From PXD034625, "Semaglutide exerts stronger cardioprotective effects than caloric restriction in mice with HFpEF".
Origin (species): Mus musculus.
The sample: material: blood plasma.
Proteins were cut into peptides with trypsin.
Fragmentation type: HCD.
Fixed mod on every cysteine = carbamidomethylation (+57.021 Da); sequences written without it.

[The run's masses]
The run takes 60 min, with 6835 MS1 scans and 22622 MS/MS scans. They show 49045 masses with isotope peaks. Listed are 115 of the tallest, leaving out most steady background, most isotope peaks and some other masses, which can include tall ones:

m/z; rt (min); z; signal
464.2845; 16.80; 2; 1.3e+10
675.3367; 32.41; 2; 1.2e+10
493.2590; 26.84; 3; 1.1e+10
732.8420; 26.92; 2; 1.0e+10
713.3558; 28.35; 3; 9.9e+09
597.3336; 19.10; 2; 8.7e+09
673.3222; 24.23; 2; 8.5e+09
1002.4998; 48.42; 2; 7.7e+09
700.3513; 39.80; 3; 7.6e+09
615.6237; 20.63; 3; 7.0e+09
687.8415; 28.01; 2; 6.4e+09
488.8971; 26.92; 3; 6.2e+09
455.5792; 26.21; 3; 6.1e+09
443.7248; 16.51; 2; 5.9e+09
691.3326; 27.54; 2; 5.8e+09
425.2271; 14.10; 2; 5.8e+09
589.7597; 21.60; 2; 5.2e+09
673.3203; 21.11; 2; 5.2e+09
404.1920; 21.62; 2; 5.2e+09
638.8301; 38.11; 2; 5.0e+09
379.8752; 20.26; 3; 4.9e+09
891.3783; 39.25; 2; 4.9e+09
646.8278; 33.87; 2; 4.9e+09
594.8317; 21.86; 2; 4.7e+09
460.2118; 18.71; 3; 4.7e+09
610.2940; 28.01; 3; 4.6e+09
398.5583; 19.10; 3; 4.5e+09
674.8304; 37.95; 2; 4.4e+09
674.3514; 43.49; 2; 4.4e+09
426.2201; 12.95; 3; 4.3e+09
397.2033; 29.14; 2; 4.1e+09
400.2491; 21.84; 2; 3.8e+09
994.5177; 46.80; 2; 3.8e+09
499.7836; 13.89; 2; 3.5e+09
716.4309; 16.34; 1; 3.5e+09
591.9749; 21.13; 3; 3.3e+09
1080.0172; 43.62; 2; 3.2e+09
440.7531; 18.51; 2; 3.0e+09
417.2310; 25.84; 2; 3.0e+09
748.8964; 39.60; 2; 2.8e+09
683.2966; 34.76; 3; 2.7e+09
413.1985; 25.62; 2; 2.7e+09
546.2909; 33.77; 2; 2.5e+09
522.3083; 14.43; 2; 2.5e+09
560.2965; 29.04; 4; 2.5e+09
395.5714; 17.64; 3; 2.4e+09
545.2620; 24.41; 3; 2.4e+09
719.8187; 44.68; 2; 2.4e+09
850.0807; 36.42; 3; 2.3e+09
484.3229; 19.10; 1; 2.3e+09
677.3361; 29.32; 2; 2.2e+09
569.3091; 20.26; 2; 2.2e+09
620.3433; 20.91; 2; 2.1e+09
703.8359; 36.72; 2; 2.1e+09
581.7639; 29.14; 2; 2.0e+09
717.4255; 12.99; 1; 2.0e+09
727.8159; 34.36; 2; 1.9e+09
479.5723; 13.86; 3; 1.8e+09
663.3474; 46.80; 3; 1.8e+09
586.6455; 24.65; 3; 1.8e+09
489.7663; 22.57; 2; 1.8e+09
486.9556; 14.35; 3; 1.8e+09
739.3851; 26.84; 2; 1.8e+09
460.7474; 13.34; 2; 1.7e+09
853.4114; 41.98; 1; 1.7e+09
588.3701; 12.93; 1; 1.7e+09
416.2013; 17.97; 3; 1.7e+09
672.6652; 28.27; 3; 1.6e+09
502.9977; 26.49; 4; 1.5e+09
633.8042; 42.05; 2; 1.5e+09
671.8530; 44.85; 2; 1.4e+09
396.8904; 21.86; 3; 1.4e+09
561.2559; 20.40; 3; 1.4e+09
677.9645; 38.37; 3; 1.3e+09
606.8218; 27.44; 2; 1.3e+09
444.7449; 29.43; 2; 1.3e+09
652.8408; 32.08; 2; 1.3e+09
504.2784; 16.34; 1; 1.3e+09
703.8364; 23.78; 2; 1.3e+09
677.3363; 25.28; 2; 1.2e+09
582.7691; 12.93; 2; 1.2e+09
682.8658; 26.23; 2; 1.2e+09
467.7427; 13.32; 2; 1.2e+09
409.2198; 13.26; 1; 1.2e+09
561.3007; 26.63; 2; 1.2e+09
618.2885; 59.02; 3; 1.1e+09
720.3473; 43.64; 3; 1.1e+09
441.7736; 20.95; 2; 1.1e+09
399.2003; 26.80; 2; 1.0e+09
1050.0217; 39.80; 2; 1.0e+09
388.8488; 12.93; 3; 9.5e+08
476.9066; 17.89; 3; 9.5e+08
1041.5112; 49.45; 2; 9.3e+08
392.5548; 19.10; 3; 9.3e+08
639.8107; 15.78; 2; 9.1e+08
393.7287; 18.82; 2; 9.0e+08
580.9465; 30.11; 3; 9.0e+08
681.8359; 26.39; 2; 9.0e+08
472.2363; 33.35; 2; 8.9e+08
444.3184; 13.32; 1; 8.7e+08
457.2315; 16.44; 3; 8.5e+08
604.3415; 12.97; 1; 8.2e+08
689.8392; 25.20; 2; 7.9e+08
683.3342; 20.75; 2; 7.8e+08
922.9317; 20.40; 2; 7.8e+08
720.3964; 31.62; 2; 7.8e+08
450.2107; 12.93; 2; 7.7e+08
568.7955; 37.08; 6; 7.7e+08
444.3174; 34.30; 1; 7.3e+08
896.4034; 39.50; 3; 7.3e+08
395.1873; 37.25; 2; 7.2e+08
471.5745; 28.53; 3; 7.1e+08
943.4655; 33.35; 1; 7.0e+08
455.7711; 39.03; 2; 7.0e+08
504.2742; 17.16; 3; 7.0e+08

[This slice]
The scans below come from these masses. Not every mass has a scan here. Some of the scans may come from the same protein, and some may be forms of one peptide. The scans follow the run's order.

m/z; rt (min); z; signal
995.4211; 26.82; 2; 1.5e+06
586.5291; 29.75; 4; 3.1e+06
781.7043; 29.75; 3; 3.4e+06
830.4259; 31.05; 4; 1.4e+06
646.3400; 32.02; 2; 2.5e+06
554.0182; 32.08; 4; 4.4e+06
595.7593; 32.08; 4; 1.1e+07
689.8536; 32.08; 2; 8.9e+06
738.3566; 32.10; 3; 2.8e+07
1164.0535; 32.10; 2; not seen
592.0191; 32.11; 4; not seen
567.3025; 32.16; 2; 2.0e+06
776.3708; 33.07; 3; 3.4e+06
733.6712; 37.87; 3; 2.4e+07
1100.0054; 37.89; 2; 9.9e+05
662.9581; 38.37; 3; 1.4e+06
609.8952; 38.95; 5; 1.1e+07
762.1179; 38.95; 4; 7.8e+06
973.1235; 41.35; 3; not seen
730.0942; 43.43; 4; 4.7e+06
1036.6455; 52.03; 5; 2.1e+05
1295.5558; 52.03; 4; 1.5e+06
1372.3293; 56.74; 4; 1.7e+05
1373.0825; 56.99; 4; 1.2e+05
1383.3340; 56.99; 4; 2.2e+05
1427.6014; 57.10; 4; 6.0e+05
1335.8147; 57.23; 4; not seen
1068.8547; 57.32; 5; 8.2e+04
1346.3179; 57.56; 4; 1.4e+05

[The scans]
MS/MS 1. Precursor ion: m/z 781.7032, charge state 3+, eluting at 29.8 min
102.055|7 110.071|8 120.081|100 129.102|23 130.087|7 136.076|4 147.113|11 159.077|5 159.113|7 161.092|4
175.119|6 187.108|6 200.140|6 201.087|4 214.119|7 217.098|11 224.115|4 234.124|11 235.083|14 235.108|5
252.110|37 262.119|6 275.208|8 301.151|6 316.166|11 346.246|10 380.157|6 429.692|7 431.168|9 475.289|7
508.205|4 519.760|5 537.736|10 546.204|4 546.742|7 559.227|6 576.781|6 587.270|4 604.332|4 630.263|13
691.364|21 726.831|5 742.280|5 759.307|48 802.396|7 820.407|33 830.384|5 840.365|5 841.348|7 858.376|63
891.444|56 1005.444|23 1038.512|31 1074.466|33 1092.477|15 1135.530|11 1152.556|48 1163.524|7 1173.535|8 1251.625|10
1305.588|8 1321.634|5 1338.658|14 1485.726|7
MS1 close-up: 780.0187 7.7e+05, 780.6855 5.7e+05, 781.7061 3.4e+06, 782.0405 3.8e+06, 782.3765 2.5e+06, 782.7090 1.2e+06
Matches: no peptide assigned

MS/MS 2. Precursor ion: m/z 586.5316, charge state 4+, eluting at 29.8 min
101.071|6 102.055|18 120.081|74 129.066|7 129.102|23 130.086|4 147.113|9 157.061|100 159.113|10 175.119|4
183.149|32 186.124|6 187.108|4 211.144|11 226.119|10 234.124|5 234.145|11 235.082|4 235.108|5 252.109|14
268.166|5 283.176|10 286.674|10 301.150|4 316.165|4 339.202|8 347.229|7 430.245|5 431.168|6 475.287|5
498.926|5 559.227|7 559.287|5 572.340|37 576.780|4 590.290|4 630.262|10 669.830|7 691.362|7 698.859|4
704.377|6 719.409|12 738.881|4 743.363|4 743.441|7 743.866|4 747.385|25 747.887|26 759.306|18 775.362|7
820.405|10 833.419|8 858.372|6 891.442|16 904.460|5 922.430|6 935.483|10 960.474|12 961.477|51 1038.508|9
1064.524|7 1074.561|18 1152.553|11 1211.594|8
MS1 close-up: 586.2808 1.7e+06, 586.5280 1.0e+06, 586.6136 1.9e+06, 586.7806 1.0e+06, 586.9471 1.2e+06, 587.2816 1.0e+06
Matches: none found

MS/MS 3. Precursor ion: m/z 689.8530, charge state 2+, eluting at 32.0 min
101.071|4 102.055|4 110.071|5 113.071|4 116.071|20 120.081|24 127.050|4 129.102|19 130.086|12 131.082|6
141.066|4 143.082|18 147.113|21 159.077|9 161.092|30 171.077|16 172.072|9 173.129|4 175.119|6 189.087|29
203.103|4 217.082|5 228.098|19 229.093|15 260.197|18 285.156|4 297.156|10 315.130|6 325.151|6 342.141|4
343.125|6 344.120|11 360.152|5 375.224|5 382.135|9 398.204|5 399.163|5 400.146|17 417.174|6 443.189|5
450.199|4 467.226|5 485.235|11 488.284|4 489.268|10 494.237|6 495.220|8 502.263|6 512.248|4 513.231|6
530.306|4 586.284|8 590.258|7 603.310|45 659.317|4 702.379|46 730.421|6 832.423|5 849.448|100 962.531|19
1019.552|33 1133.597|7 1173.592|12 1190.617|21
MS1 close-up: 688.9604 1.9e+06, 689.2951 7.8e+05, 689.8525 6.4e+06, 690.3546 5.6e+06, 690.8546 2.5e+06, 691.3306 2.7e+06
Matches: {"STGNGLFVNNDLK": 0.99}
Interpreted peaks: 120.081 is Imm-F; 129.102 is y_1-H2O; 130.086 is y_1-NH3; 131.082 is internal-TG-CO; 141.066 is internal-TG-H2O; 147.113 is y_1; 159.077 is internal-TG; 161.092 is a_2; 171.077 is b_2-H2O; 172.072 is internal-GN; 189.087 is b_2; 228.098 is b_3-H2O; 229.093 is internal-NN; 260.197 is y_2; 285.156 is internal-NGL; 342.141 is b_4-H2O; 343.125 is b_4-NH3; 344.120 is internal-NND; 360.152 is b_4; 375.224 is y_3; 399.163 is b_5-H2O; 400.146 is b_5-NH3; 417.174 is b_5; 443.189 is internal-VNND; 489.268 is y_4; 512.248 is b_6-H2O; 513.231 is b_6-NH3; 586.284 is y_5-NH3; 603.310 is y_5; 659.317 is b_7-H2O; 702.379 is y_6; 832.423 is y_7-NH3; 849.448 is y_7; 962.531 is y_8; 1019.552 is y_9; 1133.597 is y_10; 1173.592 is y_11-NH3; 1190.617 is y_11

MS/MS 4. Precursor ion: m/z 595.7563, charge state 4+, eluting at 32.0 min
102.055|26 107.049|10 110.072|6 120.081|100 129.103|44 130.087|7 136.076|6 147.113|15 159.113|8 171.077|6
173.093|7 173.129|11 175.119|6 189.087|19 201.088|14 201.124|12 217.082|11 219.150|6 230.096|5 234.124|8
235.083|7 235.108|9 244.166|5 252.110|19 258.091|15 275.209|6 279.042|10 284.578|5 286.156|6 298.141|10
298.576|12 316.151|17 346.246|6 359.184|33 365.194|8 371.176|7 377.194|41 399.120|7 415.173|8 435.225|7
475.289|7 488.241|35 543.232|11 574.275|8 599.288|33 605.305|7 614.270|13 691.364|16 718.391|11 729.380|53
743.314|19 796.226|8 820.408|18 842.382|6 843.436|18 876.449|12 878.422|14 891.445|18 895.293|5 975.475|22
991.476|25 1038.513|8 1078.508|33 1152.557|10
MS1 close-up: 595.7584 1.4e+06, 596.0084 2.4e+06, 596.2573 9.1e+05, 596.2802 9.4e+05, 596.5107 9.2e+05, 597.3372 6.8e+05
Matches: {"NHYQAEVFSVNFAESEEAKK with an iron(III) ion in place of three protons (+52.911 Da) (unlocalised)": 0.90}
Interpreted peaks: 102.055 is Imm-E; 110.072 is Imm-H; 120.081 is Imm-F; 129.103 is y_1-H2O; 130.087 is y_1-NH3; 136.076 is Imm-Y; 147.113 is y_1; 235.083 is b_2-NH3; 252.110 is b_2; 275.209 is y_2; 346.246 is y_3; 415.173 is b_3; 475.289 is y_4; 543.232 is b_4; 614.270 is b_5; 691.364 is y_6; 796.226 is b_6; 820.408 is y_7; 891.445 is y_8; 895.293 is b_7; 1038.513 is y_9; 1152.557 is y_10

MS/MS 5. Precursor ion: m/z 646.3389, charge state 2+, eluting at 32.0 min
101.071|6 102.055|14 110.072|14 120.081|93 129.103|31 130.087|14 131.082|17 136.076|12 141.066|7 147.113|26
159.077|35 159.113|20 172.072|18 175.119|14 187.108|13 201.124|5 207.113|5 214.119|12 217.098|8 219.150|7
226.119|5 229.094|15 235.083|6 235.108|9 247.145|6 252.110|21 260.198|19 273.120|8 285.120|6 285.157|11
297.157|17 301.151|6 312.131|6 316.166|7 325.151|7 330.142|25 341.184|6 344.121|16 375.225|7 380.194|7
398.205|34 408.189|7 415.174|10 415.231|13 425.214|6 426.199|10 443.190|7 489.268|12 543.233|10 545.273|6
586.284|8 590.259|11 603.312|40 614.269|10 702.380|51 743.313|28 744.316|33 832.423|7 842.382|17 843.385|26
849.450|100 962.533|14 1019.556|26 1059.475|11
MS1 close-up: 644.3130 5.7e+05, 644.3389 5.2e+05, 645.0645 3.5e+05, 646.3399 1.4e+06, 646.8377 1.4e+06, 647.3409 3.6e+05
Against scan 3, this peptide measures about 87.03 Da lighter. Recurring here: that scan's y_2, y_3, y_4, y_5, y_6, y_7, y_8 and y_9. Moved by the same mass: scan 3's b_4 to 273.120 (b_3 here), b_5 to 330.142 (b_4 here).
Matches: {"TGNGLFVNNDLK": 0.99}
Interpreted peaks: 120.081 is Imm-F; 129.103 is y_1-H2O; 130.087 is y_1-NH3; 131.082 is a_2; 141.066 is b_2-H2O; 147.113 is y_1; 159.077 is b_2; 172.072 is internal-GN; 214.119 is internal-VN; 219.150 is internal-FV-CO; 229.094 is internal-NN; 247.145 is internal-FV; 260.198 is y_2; 273.120 is b_3; 285.157 is internal-NGL; 312.131 is b_4-H2O; 330.142 is b_4; 344.121 is internal-NND; 375.225 is y_3; 425.214 is b_5-H2O; 426.199 is b_5-NH3; 443.190 is internal-VNND; 489.268 is y_4; 586.284 is y_5-NH3; 603.312 is y_5; 702.380 is y_6; 832.423 is y_7-NH3; 849.450 is y_7; 962.533 is y_8; 1019.556 is y_9

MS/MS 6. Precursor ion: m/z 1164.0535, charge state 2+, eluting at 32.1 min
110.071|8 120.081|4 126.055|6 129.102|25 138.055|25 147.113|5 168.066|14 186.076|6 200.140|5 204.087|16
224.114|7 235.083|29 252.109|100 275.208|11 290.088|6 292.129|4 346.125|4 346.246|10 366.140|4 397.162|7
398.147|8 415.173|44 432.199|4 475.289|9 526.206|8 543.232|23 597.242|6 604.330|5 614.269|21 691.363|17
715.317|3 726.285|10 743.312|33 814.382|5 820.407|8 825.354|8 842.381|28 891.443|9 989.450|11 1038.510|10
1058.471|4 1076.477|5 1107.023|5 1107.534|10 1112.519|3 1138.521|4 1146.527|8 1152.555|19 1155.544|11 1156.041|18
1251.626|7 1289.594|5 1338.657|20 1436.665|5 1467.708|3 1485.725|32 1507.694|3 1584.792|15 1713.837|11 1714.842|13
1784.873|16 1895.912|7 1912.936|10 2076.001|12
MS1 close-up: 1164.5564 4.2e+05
Against scan 4, the neutral mass is about 52.90 Da lighter. The peaks in common include that scan's y_2, y_3, y_4, y_6, y_7, y_8, y_9 and y_10. Shifted by that mass: scan 4's b_6 to 743.312, b_7 to 842.381.
Matches: {"NHYQAEVFSVNFAESEEAKK": 0.99}
Interpreted peaks: 110.071 is Imm-H; 120.081 is Imm-F; 129.102 is y_1-H2O; 147.113 is y_1; 200.140 is internal-AK; 224.114 is a_2; 235.083 is b_2-NH3; 252.109 is b_2; 275.208 is y_2; 292.129 is internal-YQ; 346.125 is internal-ESE; 346.246 is y_3; 397.162 is b_3-H2O; 398.147 is b_3-NH3; 415.173 is b_3; 475.289 is y_4; 526.206 is b_4-NH3; 543.232 is b_4; 597.242 is b_5-NH3; 604.330 is y_5; 614.269 is b_5; 691.363 is y_6; 715.317 is a_6; 726.285 is b_6-NH3; 743.312 is b_6; 814.382 is a_7; 820.407 is y_7; 825.354 is b_7-NH3; 842.381 is b_7; 891.443 is y_8; 989.450 is b_8; 1038.510 is y_9; 1058.471 is b_9-H2O; 1076.477 is b_9; 1107.023 is y_19(2+); 1107.534 is y_19(2+)+i; 1152.555 is y_10; 1155.544 is prec-NH3(2+); 1156.041 is prec-NH3(2+)+i; 1251.626 is y_11; 1289.594 is b_11; 1338.657 is y_12; 1436.665 is b_12; 1467.708 is y_13-H2O; 1485.725 is y_13; 1507.694 is b_13; 1584.792 is y_14; 1713.837 is y_15; 1714.842 is y_15+i; 1784.873 is y_16; 1895.912 is y_17-NH3; 1912.936 is y_17; 2076.001 is y_18

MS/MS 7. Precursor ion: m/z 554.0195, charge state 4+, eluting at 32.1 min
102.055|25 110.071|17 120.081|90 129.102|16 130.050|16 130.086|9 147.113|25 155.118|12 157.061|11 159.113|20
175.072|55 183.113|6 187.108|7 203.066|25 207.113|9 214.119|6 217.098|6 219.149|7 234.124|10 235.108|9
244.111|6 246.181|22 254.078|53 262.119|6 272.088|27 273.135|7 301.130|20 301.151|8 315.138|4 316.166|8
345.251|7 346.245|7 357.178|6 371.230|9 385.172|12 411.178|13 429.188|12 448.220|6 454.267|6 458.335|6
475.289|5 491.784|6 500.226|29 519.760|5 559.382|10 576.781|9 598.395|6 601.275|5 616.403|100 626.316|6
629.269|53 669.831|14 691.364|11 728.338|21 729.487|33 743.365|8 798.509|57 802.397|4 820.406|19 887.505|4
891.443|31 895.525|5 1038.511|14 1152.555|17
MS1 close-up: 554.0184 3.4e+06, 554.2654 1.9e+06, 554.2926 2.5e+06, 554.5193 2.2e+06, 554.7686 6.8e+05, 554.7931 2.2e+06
Compared with scan 6, this peptide measures about 114.04 Da lighter. The peaks in common include that scan's y_1, y_3, y_4, y_6, y_7, y_8, y_9 and y_10. Shifted by that mass: scan 6's b_3 to 301.130 (b_2 here), b_4 to 429.188 (b_3 here), b_5 to 500.226 (b_4 here), b_6 to 629.269 (b_5 here), b_7 to 728.338 (b_6 here).
Matches: {"HYQAEVFSVNFAESEEAKK": 0.99}
Interpreted peaks: 102.055 is Imm-E; 110.071 is Imm-H; 120.081 is Imm-F; 129.102 is y_1-H2O; 130.086 is y_1-NH3; 147.113 is y_1; 159.113 is internal-SV-CO; 187.108 is internal-SV; 207.113 is internal-FS-CO; 214.119 is internal-VN; 217.098 is internal-FS-H2O; 234.124 is internal-NF-CO; 235.108 is internal-FS; 262.119 is internal-NF; 273.135 is a_2; 301.130 is b_2; 301.151 is internal-SVN; 315.138 is b_5(2+); 346.245 is y_3; 411.178 is b_3-H2O; 429.188 is b_3; 448.220 is internal-FSVN; 475.289 is y_4; 500.226 is b_4; 519.760 is y_9(2+); 576.781 is y_10(2+); 601.275 is a_5; 626.316 is y_11(2+); 629.269 is b_5; 669.831 is y_12(2+); 691.364 is y_6; 728.338 is b_6; 743.365 is y_13(2+); 802.397 is y_7-H2O; 820.406 is y_7; 891.443 is y_8; 1038.511 is y_9; 1152.555 is y_10

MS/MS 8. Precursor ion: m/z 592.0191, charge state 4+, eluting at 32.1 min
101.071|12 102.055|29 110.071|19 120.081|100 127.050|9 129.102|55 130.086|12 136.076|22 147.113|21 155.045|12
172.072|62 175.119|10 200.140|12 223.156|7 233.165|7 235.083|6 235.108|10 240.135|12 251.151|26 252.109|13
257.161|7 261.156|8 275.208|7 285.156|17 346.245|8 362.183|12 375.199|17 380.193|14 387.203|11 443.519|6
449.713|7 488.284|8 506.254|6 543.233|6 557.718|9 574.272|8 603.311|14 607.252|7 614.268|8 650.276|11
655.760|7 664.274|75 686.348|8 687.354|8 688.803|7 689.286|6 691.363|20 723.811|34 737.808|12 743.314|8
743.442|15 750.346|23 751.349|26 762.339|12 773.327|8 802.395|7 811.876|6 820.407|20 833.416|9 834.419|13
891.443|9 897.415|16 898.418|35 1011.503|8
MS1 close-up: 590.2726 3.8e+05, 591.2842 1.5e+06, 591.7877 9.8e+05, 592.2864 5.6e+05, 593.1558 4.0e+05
Matches: no reliable match

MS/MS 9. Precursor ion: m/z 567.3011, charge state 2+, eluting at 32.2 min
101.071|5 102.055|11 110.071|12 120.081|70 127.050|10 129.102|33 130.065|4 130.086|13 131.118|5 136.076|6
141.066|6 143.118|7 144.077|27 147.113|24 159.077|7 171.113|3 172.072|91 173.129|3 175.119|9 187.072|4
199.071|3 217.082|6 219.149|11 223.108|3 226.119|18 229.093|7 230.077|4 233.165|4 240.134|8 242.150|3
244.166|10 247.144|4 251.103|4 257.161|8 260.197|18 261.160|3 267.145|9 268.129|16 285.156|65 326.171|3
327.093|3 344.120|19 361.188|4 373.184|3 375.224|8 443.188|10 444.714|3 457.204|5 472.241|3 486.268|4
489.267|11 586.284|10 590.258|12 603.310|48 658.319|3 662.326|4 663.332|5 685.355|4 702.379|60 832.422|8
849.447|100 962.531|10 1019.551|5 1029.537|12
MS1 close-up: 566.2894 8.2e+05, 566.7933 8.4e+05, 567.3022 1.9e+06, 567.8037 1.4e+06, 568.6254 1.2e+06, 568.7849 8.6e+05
Relative to scan 5, the neutral mass is about 158.08 Da lighter. The peaks in common include that scan's y_2, y_3, y_4, y_5, y_6, y_7, y_8 and y_9. Shifted by that mass: that scan's b_4 to 172.072 (b_2 here).
Matches: {"NGLFVNNDLK": 0.99}
Interpreted peaks: 120.081 is Imm-F; 129.102 is y_1-H2O; 130.086 is y_1-NH3; 143.118 is internal-GL-CO; 144.077 is a_2; 147.113 is y_1; 171.113 is internal-GL; 172.072 is b_2; 219.149 is internal-FV-CO; 229.093 is internal-NN; 230.077 is internal-ND; 233.165 is internal-LF-CO; 247.144 is internal-FV; 257.161 is a_3; 260.197 is y_2; 261.160 is internal-LF; 267.145 is b_3-H2O; 268.129 is b_3-NH3; 285.156 is b_3; 344.120 is internal-NND; 361.188 is internal-FVN; 375.224 is y_3; 443.188 is internal-VNND; 457.204 is internal-NNDL; 472.241 is y_4-NH3; 489.267 is y_4; 586.284 is y_5-NH3; 603.310 is y_5; 685.355 is y_6-NH3; 702.379 is y_6; 832.422 is y_7-NH3; 849.447 is y_7; 962.531 is y_8; 1019.551 is y_9

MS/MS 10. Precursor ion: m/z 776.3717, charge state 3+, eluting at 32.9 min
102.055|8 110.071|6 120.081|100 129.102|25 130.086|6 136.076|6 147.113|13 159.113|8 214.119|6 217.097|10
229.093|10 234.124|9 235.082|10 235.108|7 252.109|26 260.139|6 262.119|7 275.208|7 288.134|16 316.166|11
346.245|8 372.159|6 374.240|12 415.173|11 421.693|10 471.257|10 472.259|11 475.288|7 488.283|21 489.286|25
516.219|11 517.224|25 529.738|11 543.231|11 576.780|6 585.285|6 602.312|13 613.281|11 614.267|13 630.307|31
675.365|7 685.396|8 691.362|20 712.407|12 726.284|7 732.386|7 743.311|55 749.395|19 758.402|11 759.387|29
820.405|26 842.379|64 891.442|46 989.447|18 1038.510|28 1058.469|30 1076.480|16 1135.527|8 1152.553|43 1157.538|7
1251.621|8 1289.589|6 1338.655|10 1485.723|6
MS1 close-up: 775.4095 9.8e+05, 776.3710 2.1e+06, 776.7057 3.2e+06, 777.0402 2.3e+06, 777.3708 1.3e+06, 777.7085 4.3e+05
The same neutral mass as scan 6, at another charge. The peaks in common include scan 6's y_6, y_7, y_8, y_9, y_10, y_11, y_12 and y_13.
Matches: {"NHYQAEVFSVNFAESEEAKK": 0.99}
Interpreted peaks: 102.055 is Imm-E; 110.071 is Imm-H; 120.081 is Imm-F; 129.102 is y_1-H2O; 130.086 is y_1-NH3; 136.076 is Imm-Y; 147.113 is y_1; 214.119 is internal-VN; 217.097 is internal-FS-H2O; 234.124 is internal-NF-CO; 235.082 is b_2-NH3; 235.108 is internal-FS; 252.109 is b_2; 262.119 is internal-NF; 275.208 is y_2; 346.245 is y_3; 372.159 is b_6(2+); 415.173 is b_3; 421.693 is b_7(2+); 475.288 is y_4; 529.738 is b_9-H2O(2+); 543.231 is b_4; 576.780 is y_10(2+); 614.267 is b_5; 691.362 is y_6; 726.284 is b_6-NH3; 743.311 is b_6; 820.405 is y_7; 842.379 is b_7; 891.442 is y_8; 989.447 is b_8; 1038.510 is y_9; 1058.469 is b_9-H2O; 1076.480 is b_9; 1135.527 is y_10-NH3; 1152.553 is y_10; 1157.538 is b_10-H2O; 1251.621 is y_11; 1289.589 is b_11; 1338.655 is y_12; 1485.723 is y_13

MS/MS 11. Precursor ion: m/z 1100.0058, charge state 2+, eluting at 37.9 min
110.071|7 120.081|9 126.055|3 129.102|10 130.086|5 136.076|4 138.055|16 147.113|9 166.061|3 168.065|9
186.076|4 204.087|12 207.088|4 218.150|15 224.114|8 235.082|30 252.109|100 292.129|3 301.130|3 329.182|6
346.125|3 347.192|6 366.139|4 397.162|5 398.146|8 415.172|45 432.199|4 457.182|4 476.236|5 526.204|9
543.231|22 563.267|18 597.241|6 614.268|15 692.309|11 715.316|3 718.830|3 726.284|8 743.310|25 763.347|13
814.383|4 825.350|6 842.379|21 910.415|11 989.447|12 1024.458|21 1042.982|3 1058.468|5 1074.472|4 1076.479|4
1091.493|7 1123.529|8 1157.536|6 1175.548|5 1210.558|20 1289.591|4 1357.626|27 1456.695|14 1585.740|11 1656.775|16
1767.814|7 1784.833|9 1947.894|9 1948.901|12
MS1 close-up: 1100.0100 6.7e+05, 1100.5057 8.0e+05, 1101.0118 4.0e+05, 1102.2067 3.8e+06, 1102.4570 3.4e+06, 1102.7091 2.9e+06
Against scan 6, this peptide measures about 128.10 Da lighter. The peaks in common include scan 6's b_4, b_5, b_6, b_7, b_8, b_9, b_11 and y_1. Shifted by that mass: scan 6's y_3 to 218.150 (y_2 here), y_4 to 347.192 (y_3 here), y_5 to 476.236 (y_4 here), y_6 to 563.267 (y_5 here), y_7 to 692.309 (y_6 here).
Matches: {"NHYQAEVFSVNFAESEEAK": 0.99}
Interpreted peaks: 110.071 is Imm-H; 120.081 is Imm-F; 129.102 is y_1-H2O; 130.086 is y_1-NH3; 136.076 is Imm-Y; 147.113 is y_1; 218.150 is y_2; 224.114 is a_2; 235.082 is b_2-NH3; 252.109 is b_2; 292.129 is internal-YQ; 301.130 is internal-HY; 329.182 is y_3-H2O; 346.125 is internal-ESE; 347.192 is y_3; 397.162 is b_3-H2O; 398.146 is b_3-NH3; 415.172 is b_3; 476.236 is y_4; 526.204 is b_4-NH3; 543.231 is b_4; 563.267 is y_5; 597.241 is b_5-NH3; 614.268 is b_5; 692.309 is y_6; 715.316 is a_6; 718.830 is b_12(2+); 726.284 is b_6-NH3; 743.310 is b_6; 763.347 is y_7; 814.383 is a_7; 825.350 is b_7-NH3; 842.379 is b_7; 910.415 is y_8; 989.447 is b_8; 1024.458 is y_9; 1042.982 is y_18(2+); 1058.468 is b_9-H2O; 1076.479 is b_9; 1091.493 is prec-NH3(2+); 1123.529 is y_10; 1157.536 is b_10-H2O; 1175.548 is b_10; 1210.558 is y_11; 1289.591 is b_11; 1357.626 is y_12; 1456.695 is y_13; 1585.740 is y_14; 1656.775 is y_15; 1767.814 is y_16-NH3; 1784.833 is y_16; 1947.894 is y_17; 1948.901 is y_17+i

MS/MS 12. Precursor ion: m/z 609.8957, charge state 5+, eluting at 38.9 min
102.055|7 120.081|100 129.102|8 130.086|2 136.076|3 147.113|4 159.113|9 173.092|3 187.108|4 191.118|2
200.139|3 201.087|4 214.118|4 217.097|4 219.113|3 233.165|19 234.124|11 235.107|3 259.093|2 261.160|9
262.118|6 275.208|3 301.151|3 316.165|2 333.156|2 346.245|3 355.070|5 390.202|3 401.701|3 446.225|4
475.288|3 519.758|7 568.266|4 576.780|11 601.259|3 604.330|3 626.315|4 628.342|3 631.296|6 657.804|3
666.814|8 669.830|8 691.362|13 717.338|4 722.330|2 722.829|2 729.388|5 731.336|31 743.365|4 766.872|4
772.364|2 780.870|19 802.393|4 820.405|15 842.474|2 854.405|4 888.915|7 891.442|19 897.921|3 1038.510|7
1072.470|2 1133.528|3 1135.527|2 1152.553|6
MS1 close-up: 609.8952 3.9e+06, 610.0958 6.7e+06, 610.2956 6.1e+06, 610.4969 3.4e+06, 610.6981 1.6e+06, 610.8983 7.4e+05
Compared with scan 10, the neutral mass is about 718.35 Da heavier. Shared peaks include scan 10's y_3, y_4, y_6, y_7, y_8, y_9, y_10 and y_10(2+). Shifted by that mass, divided by the ion's charge: scan 10's b_3 to 1133.528 (b_9 here), b_6(2+) to 731.336 (b_12(2+) here), b_7(2+) to 780.870 (b_13(2+) here).
Matches: {"FLEEAKN(deam)HYQAEVFSVNFAESEEAKK": 0.90}
Interpreted peaks: 102.055 is Imm-E; 120.081 is Imm-F; 129.102 is y_1-H2O; 130.086 is y_1-NH3; 136.076 is Imm-Y; 147.113 is y_1; 159.113 is internal-SV-CO; 173.092 is internal-EA-CO; 187.108 is internal-SV; 191.118 is internal-FA-CO; 200.139 is internal-AK; 201.087 is internal-EA; 214.118 is internal-VN; 217.097 is internal-FS-H2O; 219.113 is internal-FA; 233.165 is a_2; 234.124 is internal-NF-CO; 235.107 is internal-FS; 259.093 is internal-EE; 261.160 is b_2; 262.118 is internal-NF; 275.208 is y_2; 301.151 is internal-SVN; 333.156 is internal-NFA; 346.245 is y_3; 390.202 is b_3; 401.701 is y_7-H2O(2+); 446.225 is y_8(2+); 475.288 is y_4; 519.758 is y_9(2+); 568.266 is y_10-NH3(2+); 576.780 is y_10(2+); 604.330 is y_5; 626.315 is y_11(2+); 631.296 is b_10(2+); 657.804 is b_11-H2O(2+); 666.814 is b_11(2+); 669.830 is y_12(2+); 691.362 is y_6; 722.330 is b_12-H2O(2+); 722.829 is b_12-NH3(2+); 731.336 is b_12(2+); 743.365 is y_13(2+); 772.364 is b_13-NH3(2+); 780.870 is b_13(2+); 802.393 is y_7-H2O; 820.405 is y_7; 854.405 is b_14(2+); 888.915 is b_15-H2O(2+); 891.442 is y_8; 897.921 is b_15(2+); 1038.510 is y_9; 1133.528 is b_9; 1135.527 is y_10-NH3; 1152.553 is y_10

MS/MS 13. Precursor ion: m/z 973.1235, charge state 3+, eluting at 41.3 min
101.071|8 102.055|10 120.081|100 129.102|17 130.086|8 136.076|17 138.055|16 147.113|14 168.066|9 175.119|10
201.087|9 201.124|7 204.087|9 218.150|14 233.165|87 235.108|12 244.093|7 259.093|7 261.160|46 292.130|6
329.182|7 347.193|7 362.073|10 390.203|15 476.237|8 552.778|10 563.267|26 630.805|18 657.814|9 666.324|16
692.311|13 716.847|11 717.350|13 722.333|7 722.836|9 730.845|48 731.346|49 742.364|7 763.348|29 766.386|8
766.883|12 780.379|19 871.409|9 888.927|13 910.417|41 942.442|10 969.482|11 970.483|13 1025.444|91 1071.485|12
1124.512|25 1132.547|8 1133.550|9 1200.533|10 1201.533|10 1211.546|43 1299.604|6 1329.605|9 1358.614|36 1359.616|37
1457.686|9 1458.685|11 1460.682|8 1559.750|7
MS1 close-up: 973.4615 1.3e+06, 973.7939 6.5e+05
Relative to scan 12, the neutral mass is about 128.09 Da lighter. Recurring here: scan 12's b_2, b_3 and y_1. Moved by the same mass: that scan's y_3 to 218.150 (y_2 here), y_4 to 347.193 (y_3 here), y_5 to 476.237 (y_4 here), y_6 to 563.267 (y_5 here), y_7 to 692.311 (y_6 here).
Matches: {"FLEEAKNHYQAEVFSVN(deam)FAESEEAK": 0.99}
Interpreted peaks: 101.071 is Imm-Q; 102.055 is Imm-E; 120.081 is Imm-F; 129.102 is y_1-H2O; 130.086 is y_1-NH3; 136.076 is Imm-Y; 147.113 is y_1; 201.087 is internal-EA; 201.124 is y_2-NH3; 218.150 is y_2; 233.165 is a_2; 235.108 is internal-FS; 259.093 is internal-EE; 261.160 is b_2; 292.130 is internal-YQ; 329.182 is y_3-H2O; 347.193 is y_3; 390.203 is b_3; 476.237 is y_4; 563.267 is y_5; 630.805 is b_10(2+); 657.814 is b_11-NH3(2+); 666.324 is b_11(2+); 692.311 is y_6; 722.333 is b_12-NH3(2+); 722.836 is b_12-NH3(2+)+i; 730.845 is b_12(2+); 731.346 is b_12(2+)+i; 763.348 is y_7; 780.379 is b_13(2+); 910.417 is y_8; 969.482 is b_8; 1025.444 is y_9; 1124.512 is y_10; 1132.547 is b_9; 1133.550 is b_9+i; 1211.546 is y_11; 1358.614 is y_12; 1359.616 is y_12+i; 1457.686 is y_13; 1458.685 is y_13+i; 1460.682 is b_12; 1559.750 is b_13

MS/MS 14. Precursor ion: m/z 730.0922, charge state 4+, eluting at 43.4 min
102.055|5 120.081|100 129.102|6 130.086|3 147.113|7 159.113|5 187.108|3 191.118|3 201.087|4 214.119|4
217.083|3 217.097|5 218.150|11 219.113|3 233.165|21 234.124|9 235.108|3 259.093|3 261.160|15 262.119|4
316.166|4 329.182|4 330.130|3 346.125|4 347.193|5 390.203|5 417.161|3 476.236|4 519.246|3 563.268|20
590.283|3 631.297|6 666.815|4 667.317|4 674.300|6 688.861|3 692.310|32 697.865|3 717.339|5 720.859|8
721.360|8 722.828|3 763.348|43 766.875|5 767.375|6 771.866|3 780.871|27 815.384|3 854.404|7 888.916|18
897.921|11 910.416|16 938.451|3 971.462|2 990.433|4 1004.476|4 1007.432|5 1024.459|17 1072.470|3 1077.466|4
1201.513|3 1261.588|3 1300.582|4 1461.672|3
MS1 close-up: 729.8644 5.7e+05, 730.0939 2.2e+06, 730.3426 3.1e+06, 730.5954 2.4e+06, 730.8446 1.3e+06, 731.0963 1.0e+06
The same neutral mass as scan 13, in a different charge state, but 2 min later. A modification may sit on another residue here, which would move the fragments between the two sites. Shared peaks include scan 13's y_1, y_2, y_3, y_4, y_5, y_6, y_7 and y_8.
Matches: {"FLEEAKN(deam)HYQAEVFSVNFAESEEAK": 0.80, "FLEEAKNHYQ(deam)AEVFSVNFAESEEAK": 0.15}
The site of the modification is ambiguous.
Interpreted peaks (first sequence): 102.055 is Imm-E; 120.081 is Imm-F; 129.102 is y_1-H2O; 130.086 is y_1-NH3; 147.113 is y_1; 159.113 is internal-SV-CO; 187.108 is internal-SV; 191.118 is internal-FA-CO; 201.087 is internal-EA; 214.119 is internal-VN; 217.083 is internal-ES; 217.097 is internal-FS-H2O; 218.150 is y_2; 219.113 is internal-FA; 233.165 is a_2; 234.124 is internal-NF-CO; 235.108 is internal-FS; 259.093 is internal-EE; 261.160 is b_2; 262.119 is internal-NF; 329.182 is y_3-H2O; 330.130 is internal-EEA; 346.125 is internal-ESE; 347.193 is y_3; 390.203 is b_3; 417.161 is internal-AESE; 476.236 is y_4; 519.246 is b_4; 563.268 is y_5; 590.283 is b_5; 631.297 is b_10(2+); 666.815 is b_11(2+); 667.317 is b_11(2+)+i; 674.300 is y_6-H2O; 692.310 is y_6; 722.828 is b_12-NH3(2+); 763.348 is y_7; 771.866 is b_13-H2O(2+); 780.871 is b_13(2+); 854.404 is b_14(2+); 888.916 is b_15-H2O(2+); 897.921 is b_15(2+); 910.416 is y_8; 938.451 is b_16-H2O(2+); 1004.476 is b_17(2+); 1007.432 is y_9-NH3; 1024.459 is y_9; 1261.588 is b_10; 1461.672 is b_12

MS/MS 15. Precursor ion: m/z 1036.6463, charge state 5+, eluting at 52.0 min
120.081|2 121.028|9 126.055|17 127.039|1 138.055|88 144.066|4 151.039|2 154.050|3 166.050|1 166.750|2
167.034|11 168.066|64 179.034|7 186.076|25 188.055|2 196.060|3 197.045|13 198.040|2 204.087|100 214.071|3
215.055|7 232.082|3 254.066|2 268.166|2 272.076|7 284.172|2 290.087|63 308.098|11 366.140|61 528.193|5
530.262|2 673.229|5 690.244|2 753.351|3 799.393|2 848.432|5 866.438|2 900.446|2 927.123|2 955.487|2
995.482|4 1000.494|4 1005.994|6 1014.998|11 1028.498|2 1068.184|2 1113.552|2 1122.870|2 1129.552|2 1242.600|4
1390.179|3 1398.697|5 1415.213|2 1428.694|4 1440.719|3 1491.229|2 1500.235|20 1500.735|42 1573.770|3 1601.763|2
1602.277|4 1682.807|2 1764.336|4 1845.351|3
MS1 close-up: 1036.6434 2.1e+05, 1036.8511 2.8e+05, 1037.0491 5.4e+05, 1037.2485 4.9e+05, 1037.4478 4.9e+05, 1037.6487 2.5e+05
Matches: {"GDTHTQILEGLQFN(HexNAc4Hex5Fuc1NeuGc2)LTQTSEADIHK": 0.90}
Interpreted peaks: 120.081 is Imm-F; 138.055 is HexNAc fragment oxonium; 144.066 is HexNAc fragment oxonium; 168.066 is HexNAc-2H2O oxonium; 186.076 is HexNAc-H2O oxonium; 204.087 is HexNAc oxonium; 284.172 is y_2; 290.087 is NeuGc-H2O oxonium; 308.098 is NeuGc oxonium; 366.140 is HexHexNAc oxonium; 528.193 is Hex2HexNAc oxonium; 753.351 is b_7; 799.393 is y_7; 848.432 is b_8-H2O; 866.438 is b_8; 900.446 is y_8; 995.482 is b_9; 1000.494 is Y1(3+); 1028.498 is y_9; 1068.184 is Y2(3+); 1129.552 is y_10; 1398.697 is Y0(2+); 1440.719 is b_13; 1500.235 is Y1(2+); 1500.735 is Y1(2+)+i; 1601.763 is Y2(2+); 1602.277 is Y2(2+)+i; 1682.807 is Y3(2+)

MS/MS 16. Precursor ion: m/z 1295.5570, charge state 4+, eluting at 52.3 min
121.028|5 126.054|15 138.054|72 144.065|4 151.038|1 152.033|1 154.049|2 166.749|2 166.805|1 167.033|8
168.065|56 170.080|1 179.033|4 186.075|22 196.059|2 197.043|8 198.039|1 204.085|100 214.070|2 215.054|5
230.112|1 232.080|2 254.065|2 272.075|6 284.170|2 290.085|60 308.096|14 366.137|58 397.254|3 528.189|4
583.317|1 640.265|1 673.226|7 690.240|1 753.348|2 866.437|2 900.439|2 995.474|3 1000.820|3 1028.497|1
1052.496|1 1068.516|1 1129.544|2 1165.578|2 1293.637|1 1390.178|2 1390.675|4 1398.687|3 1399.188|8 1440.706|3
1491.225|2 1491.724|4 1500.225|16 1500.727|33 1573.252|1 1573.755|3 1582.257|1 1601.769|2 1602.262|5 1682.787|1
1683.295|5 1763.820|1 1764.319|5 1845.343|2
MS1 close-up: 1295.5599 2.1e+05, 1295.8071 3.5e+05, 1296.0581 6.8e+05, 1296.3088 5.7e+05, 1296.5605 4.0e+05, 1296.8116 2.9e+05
Matches: {"GDTHTQILEGLQFN(HexNAc4Hex5Fuc1NeuGc2)LTQTSEADIHK": 0.90}
Interpreted peaks: 138.054 is HexNAc fragment oxonium; 144.065 is HexNAc fragment oxonium; 168.065 is HexNAc-2H2O oxonium; 186.075 is HexNAc-H2O oxonium; 204.085 is HexNAc oxonium; 230.112 is internal-TQ; 284.170 is y_2; 290.085 is NeuGc-H2O oxonium; 308.096 is NeuGc oxonium; 366.137 is HexHexNAc oxonium; 397.254 is y_3; 528.189 is Hex2HexNAc oxonium; 583.317 is y_5; 640.265 is b_6; 753.348 is b_7; 866.437 is b_8; 900.439 is y_8; 995.474 is b_9; 1028.497 is y_9; 1052.496 is b_10; 1129.544 is y_10; 1165.578 is b_11; 1293.637 is b_12; 1398.687 is Y0(2+); 1399.188 is Y0(2+)+i; 1440.706 is b_13; 1500.225 is Y1(2+); 1500.727 is Y1(2+)+i; 1573.252 is Y1+Fuc(2+); 1573.755 is Y1+Fuc(2+)+i; 1601.769 is Y2(2+); 1602.262 is Y2(2+)+i; 1682.787 is Y3(2+); 1683.295 is Y3(2+)+i; 1763.820 is Y4(2+)

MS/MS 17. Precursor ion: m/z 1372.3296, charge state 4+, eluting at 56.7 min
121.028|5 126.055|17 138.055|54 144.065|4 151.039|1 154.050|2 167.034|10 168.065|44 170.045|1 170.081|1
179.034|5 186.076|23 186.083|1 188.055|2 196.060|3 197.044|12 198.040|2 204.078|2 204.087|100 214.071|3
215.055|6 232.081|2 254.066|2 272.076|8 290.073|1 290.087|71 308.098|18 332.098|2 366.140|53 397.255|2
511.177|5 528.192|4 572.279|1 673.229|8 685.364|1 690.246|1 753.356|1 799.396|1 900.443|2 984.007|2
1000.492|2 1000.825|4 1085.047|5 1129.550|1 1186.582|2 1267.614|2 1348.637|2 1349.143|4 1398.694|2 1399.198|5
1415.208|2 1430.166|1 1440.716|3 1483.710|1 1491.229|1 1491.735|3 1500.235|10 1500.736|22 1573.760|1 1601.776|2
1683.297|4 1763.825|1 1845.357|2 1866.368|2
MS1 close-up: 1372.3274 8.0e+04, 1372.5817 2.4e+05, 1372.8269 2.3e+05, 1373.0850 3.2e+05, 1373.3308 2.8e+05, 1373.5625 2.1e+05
Matches: {"GDTHTQILEGLQFNLTQTSEADIHK plus an N-glycan near 2690 Da; its composition is open": 0.90}
Interpreted peaks: 138.055 is HexNAc fragment oxonium; 144.065 is HexNAc fragment oxonium; 168.065 is HexNAc-2H2O oxonium; 186.076 is HexNAc-H2O oxonium; 204.087 is HexNAc oxonium; 290.087 is NeuGc-H2O oxonium; 308.098 is NeuGc oxonium; 366.140 is HexHexNAc oxonium; 397.255 is y_3; 528.192 is Hex2HexNAc oxonium; 753.356 is b_7; 799.396 is y_7; 900.443 is y_8; 1000.492 is Y1(3+); 1000.825 is Y1(3+)+i; 1129.550 is y_10; 1398.694 is Y0(2+); 1399.198 is Y0(2+)+i; 1440.716 is b_13; 1500.235 is Y1(2+); 1500.736 is Y1(2+)+i; 1601.776 is Y2(2+); 1763.825 is Y4(2+)

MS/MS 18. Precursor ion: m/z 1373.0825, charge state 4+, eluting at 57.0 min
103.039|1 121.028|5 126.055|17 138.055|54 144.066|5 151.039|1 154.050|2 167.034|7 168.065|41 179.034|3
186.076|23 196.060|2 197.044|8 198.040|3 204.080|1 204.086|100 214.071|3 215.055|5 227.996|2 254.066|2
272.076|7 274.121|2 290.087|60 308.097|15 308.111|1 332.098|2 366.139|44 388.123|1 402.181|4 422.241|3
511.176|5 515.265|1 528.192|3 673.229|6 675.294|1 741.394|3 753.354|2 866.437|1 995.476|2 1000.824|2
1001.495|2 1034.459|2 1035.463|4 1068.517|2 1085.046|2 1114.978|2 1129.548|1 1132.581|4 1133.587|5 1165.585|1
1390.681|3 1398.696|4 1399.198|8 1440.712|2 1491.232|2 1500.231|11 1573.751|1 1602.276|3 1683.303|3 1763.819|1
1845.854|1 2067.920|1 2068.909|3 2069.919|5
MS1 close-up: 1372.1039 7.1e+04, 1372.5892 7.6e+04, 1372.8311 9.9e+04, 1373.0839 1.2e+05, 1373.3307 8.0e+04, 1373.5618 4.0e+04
Matches: {"GDTHTQILEGLQFNLTQTSEADIHK plus an N-glycan near 2691 Da; its composition is open, taking the precursor as the M+2 isotope peak": 0.90}
Interpreted peaks: 138.055 is HexNAc fragment oxonium; 144.066 is HexNAc fragment oxonium; 168.065 is HexNAc-2H2O oxonium; 186.076 is HexNAc-H2O oxonium; 204.086 is HexNAc oxonium; 290.087 is NeuGc-H2O oxonium; 308.097 is NeuGc oxonium; 366.139 is HexHexNAc oxonium; 528.192 is Hex2HexNAc oxonium; 753.354 is b_7; 866.437 is b_8; 995.476 is b_9; 1129.548 is y_10; 1165.585 is b_11; 1398.696 is Y0(2+); 1399.198 is Y0(2+)+i; 1440.712 is b_13; 1500.231 is Y1(2+); 1763.819 is Y4(2+)

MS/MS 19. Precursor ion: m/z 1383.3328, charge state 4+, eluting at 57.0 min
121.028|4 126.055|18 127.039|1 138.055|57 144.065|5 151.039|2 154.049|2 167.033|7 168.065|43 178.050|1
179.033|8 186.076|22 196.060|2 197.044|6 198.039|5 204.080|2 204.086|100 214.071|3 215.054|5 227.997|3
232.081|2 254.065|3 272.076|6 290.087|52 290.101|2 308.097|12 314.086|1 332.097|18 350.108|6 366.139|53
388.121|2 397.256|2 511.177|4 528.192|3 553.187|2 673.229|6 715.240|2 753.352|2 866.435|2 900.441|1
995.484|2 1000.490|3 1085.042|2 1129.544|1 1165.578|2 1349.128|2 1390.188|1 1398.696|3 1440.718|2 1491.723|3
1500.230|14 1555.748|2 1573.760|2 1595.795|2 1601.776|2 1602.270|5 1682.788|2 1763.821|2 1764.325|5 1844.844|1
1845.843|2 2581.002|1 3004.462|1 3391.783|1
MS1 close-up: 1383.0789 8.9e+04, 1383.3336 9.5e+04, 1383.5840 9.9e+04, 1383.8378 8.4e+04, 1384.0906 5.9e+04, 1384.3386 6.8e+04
Matches: {"GDTHTQILEGLQFNLTQTSEADIHK plus an N-glycan near 2733 Da; its composition is open, taking the precursor as the M+1 isotope peak": 0.90}
Interpreted peaks: 138.055 is HexNAc fragment oxonium; 144.065 is HexNAc fragment oxonium; 168.065 is HexNAc-2H2O oxonium; 186.076 is HexNAc-H2O oxonium; 204.086 is HexNAc oxonium; 366.139 is HexHexNAc oxonium; 397.256 is y_3; 528.192 is Hex2HexNAc oxonium; 753.352 is b_7; 866.435 is b_8; 900.441 is y_8; 995.484 is b_9; 1000.490 is Y1(3+); 1129.544 is y_10; 1165.578 is b_11; 1398.696 is Y0(2+); 1440.718 is b_13; 1500.230 is Y1(2+); 1601.776 is Y2(2+); 1602.270 is Y2(2+)+i; 1682.788 is Y3(2+); 1763.821 is Y4(2+); 1764.325 is Y4(2+)+i; 1844.844 is Y5(2+)

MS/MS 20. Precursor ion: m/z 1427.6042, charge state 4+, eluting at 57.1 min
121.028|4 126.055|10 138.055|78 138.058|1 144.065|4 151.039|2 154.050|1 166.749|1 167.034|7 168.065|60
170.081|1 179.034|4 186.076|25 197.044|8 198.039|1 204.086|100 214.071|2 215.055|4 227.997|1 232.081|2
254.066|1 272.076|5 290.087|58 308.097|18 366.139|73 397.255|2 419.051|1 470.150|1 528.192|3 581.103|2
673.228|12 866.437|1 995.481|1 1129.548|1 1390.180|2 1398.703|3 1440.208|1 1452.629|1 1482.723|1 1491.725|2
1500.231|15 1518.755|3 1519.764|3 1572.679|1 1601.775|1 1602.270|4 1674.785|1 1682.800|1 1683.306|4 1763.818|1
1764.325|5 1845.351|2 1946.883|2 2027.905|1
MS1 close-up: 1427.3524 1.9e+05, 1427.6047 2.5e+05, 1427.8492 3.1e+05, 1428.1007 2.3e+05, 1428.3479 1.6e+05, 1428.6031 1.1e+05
Matches: no confident match

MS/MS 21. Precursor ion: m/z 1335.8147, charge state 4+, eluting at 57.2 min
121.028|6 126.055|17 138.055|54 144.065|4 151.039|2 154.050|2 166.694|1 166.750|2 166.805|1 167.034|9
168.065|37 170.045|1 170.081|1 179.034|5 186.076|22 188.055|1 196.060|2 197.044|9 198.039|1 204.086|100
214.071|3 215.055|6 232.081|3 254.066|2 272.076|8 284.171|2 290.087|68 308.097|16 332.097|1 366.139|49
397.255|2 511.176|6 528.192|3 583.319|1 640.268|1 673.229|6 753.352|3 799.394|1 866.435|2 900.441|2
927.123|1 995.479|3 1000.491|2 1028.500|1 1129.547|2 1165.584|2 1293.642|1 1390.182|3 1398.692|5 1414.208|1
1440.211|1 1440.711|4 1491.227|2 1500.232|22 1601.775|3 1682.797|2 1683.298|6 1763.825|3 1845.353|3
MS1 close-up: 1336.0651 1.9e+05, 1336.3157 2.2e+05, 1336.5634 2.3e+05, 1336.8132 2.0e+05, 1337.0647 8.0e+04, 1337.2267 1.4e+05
Matches: {"GDTHTQILEGLQFN(HexNAc4Hex5NeuGc3)LTQTSEADIHK": 0.90}
Interpreted peaks: 138.055 is HexNAc fragment oxonium; 144.065 is HexNAc fragment oxonium; 168.065 is HexNAc-2H2O oxonium; 186.076 is HexNAc-H2O oxonium; 204.086 is HexNAc oxonium; 284.171 is y_2; 290.087 is NeuGc-H2O oxonium; 308.097 is NeuGc oxonium; 366.139 is HexHexNAc oxonium; 397.255 is y_3; 528.192 is Hex2HexNAc oxonium; 583.319 is y_5; 640.268 is b_6; 753.352 is b_7; 799.394 is y_7; 866.435 is b_8; 900.441 is y_8; 995.479 is b_9; 1000.491 is Y1(3+); 1028.500 is y_9; 1129.547 is y_10; 1165.584 is b_11; 1293.642 is b_12; 1398.692 is Y0(2+); 1440.711 is b_13; 1500.232 is Y1(2+); 1601.775 is Y2(2+); 1682.797 is Y3(2+); 1683.298 is Y3(2+)+i; 1763.825 is Y4(2+)

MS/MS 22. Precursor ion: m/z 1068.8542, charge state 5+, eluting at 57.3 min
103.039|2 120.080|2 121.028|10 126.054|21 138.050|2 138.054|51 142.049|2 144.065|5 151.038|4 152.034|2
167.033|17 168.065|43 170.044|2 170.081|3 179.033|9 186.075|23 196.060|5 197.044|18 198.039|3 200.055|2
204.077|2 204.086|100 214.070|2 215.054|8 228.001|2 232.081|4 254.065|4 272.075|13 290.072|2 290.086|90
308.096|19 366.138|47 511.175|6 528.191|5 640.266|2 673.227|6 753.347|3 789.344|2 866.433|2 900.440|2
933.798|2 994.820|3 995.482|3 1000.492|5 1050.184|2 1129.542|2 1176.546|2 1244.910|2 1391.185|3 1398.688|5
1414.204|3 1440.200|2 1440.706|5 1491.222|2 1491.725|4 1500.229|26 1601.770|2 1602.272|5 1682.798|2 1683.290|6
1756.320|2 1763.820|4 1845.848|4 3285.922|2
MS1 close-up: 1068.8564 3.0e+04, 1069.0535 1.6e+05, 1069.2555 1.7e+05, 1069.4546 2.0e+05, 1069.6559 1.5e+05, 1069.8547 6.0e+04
Matches: {"GDTHTQILEGLQFN(HexNAc4Hex5NeuGc3)LTQTSEADIHK": 0.90}
Interpreted peaks: 120.080 is Imm-F; 138.054 is HexNAc fragment oxonium; 144.065 is HexNAc fragment oxonium; 168.065 is HexNAc-2H2O oxonium; 186.075 is HexNAc-H2O oxonium; 204.086 is HexNAc oxonium; 290.086 is NeuGc-H2O oxonium; 308.096 is NeuGc oxonium; 366.138 is HexHexNAc oxonium; 528.191 is Hex2HexNAc oxonium; 640.266 is b_6; 753.347 is b_7; 866.433 is b_8; 900.440 is y_8; 995.482 is b_9; 1000.492 is Y1(3+); 1129.542 is y_10; 1398.688 is Y0(2+); 1440.706 is b_13; 1500.229 is Y1(2+); 1601.770 is Y2(2+); 1602.272 is Y2(2+)+i; 1682.798 is Y3(2+); 1683.290 is Y3(2+)+i; 1763.820 is Y4(2+)

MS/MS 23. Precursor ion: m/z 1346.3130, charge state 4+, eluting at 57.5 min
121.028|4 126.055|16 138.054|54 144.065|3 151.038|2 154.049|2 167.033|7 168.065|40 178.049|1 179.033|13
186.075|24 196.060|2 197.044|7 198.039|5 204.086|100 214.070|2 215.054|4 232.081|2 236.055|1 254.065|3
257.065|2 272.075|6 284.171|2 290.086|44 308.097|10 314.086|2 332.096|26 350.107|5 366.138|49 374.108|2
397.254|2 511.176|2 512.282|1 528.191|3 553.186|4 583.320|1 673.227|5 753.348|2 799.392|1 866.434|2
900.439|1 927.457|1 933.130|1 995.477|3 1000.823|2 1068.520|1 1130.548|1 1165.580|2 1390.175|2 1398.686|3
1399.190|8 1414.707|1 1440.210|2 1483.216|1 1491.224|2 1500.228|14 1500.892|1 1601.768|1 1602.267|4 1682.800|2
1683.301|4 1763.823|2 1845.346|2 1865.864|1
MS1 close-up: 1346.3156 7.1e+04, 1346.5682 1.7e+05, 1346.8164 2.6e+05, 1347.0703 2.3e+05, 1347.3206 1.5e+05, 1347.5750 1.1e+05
Matches: {"GDTHTQILEGLQFNLTQTSEADIHK, glycosylated (about 2586 Da of glycan, composition uncertain)": 0.90}
Interpreted peaks: 138.054 is HexNAc fragment oxonium; 144.065 is HexNAc fragment oxonium; 168.065 is HexNAc-2H2O oxonium; 186.075 is HexNAc-H2O oxonium; 204.086 is HexNAc oxonium; 284.171 is y_2; 290.086 is NeuGc-H2O oxonium; 308.097 is NeuGc oxonium; 366.138 is HexHexNAc oxonium; 397.254 is y_3; 512.282 is y_4; 528.191 is Hex2HexNAc oxonium; 583.320 is y_5; 753.348 is b_7; 799.392 is y_7; 866.434 is b_8; 900.439 is y_8; 995.477 is b_9; 1165.580 is b_11; 1398.686 is Y0(2+); 1399.190 is Y0(2+)+i; 1500.228 is Y1(2+); 1601.768 is Y2(2+); 1602.267 is Y2(2+)+i; 1682.800 is Y3(2+); 1683.301 is Y3(2+)+i; 1763.823 is Y4(2+)

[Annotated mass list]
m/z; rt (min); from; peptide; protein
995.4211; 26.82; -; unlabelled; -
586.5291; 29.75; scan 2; unlabelled; -
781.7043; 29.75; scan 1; unlabelled; -
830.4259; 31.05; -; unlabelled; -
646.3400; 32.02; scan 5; TGNGLFVNNDLK; Serpina1d (or a close relative)
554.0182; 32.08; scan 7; HYQAEVFSVNFAESEEAKK; Serpina1d (or a close relative)
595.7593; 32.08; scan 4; NHYQAEVFSVNFAESEEAKK with an iron(III) ion in place of three protons (+52.911 Da) (unlocalised); Serpina1d (or a close relative)
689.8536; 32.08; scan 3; STGNGLFVNNDLK; Serpina1d (or a close relative)
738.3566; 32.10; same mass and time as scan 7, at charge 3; HYQAEVFSVNFAESEEAKK; Serpina1d (or a close relative)
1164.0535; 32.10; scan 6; NHYQAEVFSVNFAESEEAKK; Serpina1d (or a close relative)
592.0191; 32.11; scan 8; unlabelled; -
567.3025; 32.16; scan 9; NGLFVNNDLK; Serpina1d (or a close relative)
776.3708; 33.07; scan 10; NHYQAEVFSVNFAESEEAKK; Serpina1d (or a close relative)
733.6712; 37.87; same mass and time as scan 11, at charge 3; NHYQAEVFSVNFAESEEAK; Serpina1d (or a close relative)
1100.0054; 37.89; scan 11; NHYQAEVFSVNFAESEEAK; Serpina1d (or a close relative)
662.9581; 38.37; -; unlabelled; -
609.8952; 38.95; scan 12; FLEEAKN(deam)HYQAEVFSVNFAESEEAKK; Serpina1d (or a close relative)
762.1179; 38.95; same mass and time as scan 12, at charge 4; FLEEAKN(deam)HYQAEVFSVNFAESEEAKK; Serpina1d (or a close relative)
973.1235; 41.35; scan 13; FLEEAKNHYQAEVFSVN(deam)FAESEEAK; Serpina1d (or a close relative)
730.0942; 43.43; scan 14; FLEEAKN(deam)HYQAEVFSVNFAESEEAK (site uncertain); Serpina1d (or a close relative)
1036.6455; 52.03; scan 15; GDTHTQILEGLQFN(HexNAc4Hex5Fuc1NeuGc2)LTQTSEADIHK; Serpina1d (or a close relative)
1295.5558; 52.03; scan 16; GDTHTQILEGLQFN(HexNAc4Hex5Fuc1NeuGc2)LTQTSEADIHK; Serpina1d (or a close relative)
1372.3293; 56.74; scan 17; GDTHTQILEGLQFNLTQTSEADIHK carrying about 2690 Da of N-glycan of unsettled composition; Serpina1d (or a close relative)
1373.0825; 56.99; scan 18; GDTHTQILEGLQFNLTQTSEADIHK carrying about 2691 Da of N-glycan of unsettled composition, taking the precursor as the M+2 isotope peak; Serpina1d (or a close relative)
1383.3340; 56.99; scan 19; GDTHTQILEGLQFNLTQTSEADIHK plus an N-glycan near 2733 Da; its composition is open, taking the precursor as the M+1 isotope peak; Serpina1d (or a close relative)
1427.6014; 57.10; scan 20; unlabelled; -
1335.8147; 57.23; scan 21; GDTHTQILEGLQFN(HexNAc4Hex5NeuGc3)LTQTSEADIHK; Serpina1d (or a close relative)
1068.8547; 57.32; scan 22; GDTHTQILEGLQFN(HexNAc4Hex5NeuGc3)LTQTSEADIHK; Serpina1d (or a close relative)
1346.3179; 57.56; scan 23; GDTHTQILEGLQFNLTQTSEADIHK plus an N-glycan near 2586 Da; its composition is open; Serpina1d (or a close relative)

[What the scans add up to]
- Scans 3, 4, 5, 6, 7, 9, 10, 11, 12, 13, 14, 15, 16, 17, 18, 19, 21, 22 and 23: 9 peptides of Alpha-1-antitrypsin 1-4 (Serpina1d, Q00897). These scans cover residues 88-112, 131-143 and 148-173 of its 413 residues. Each could also come from a close relative.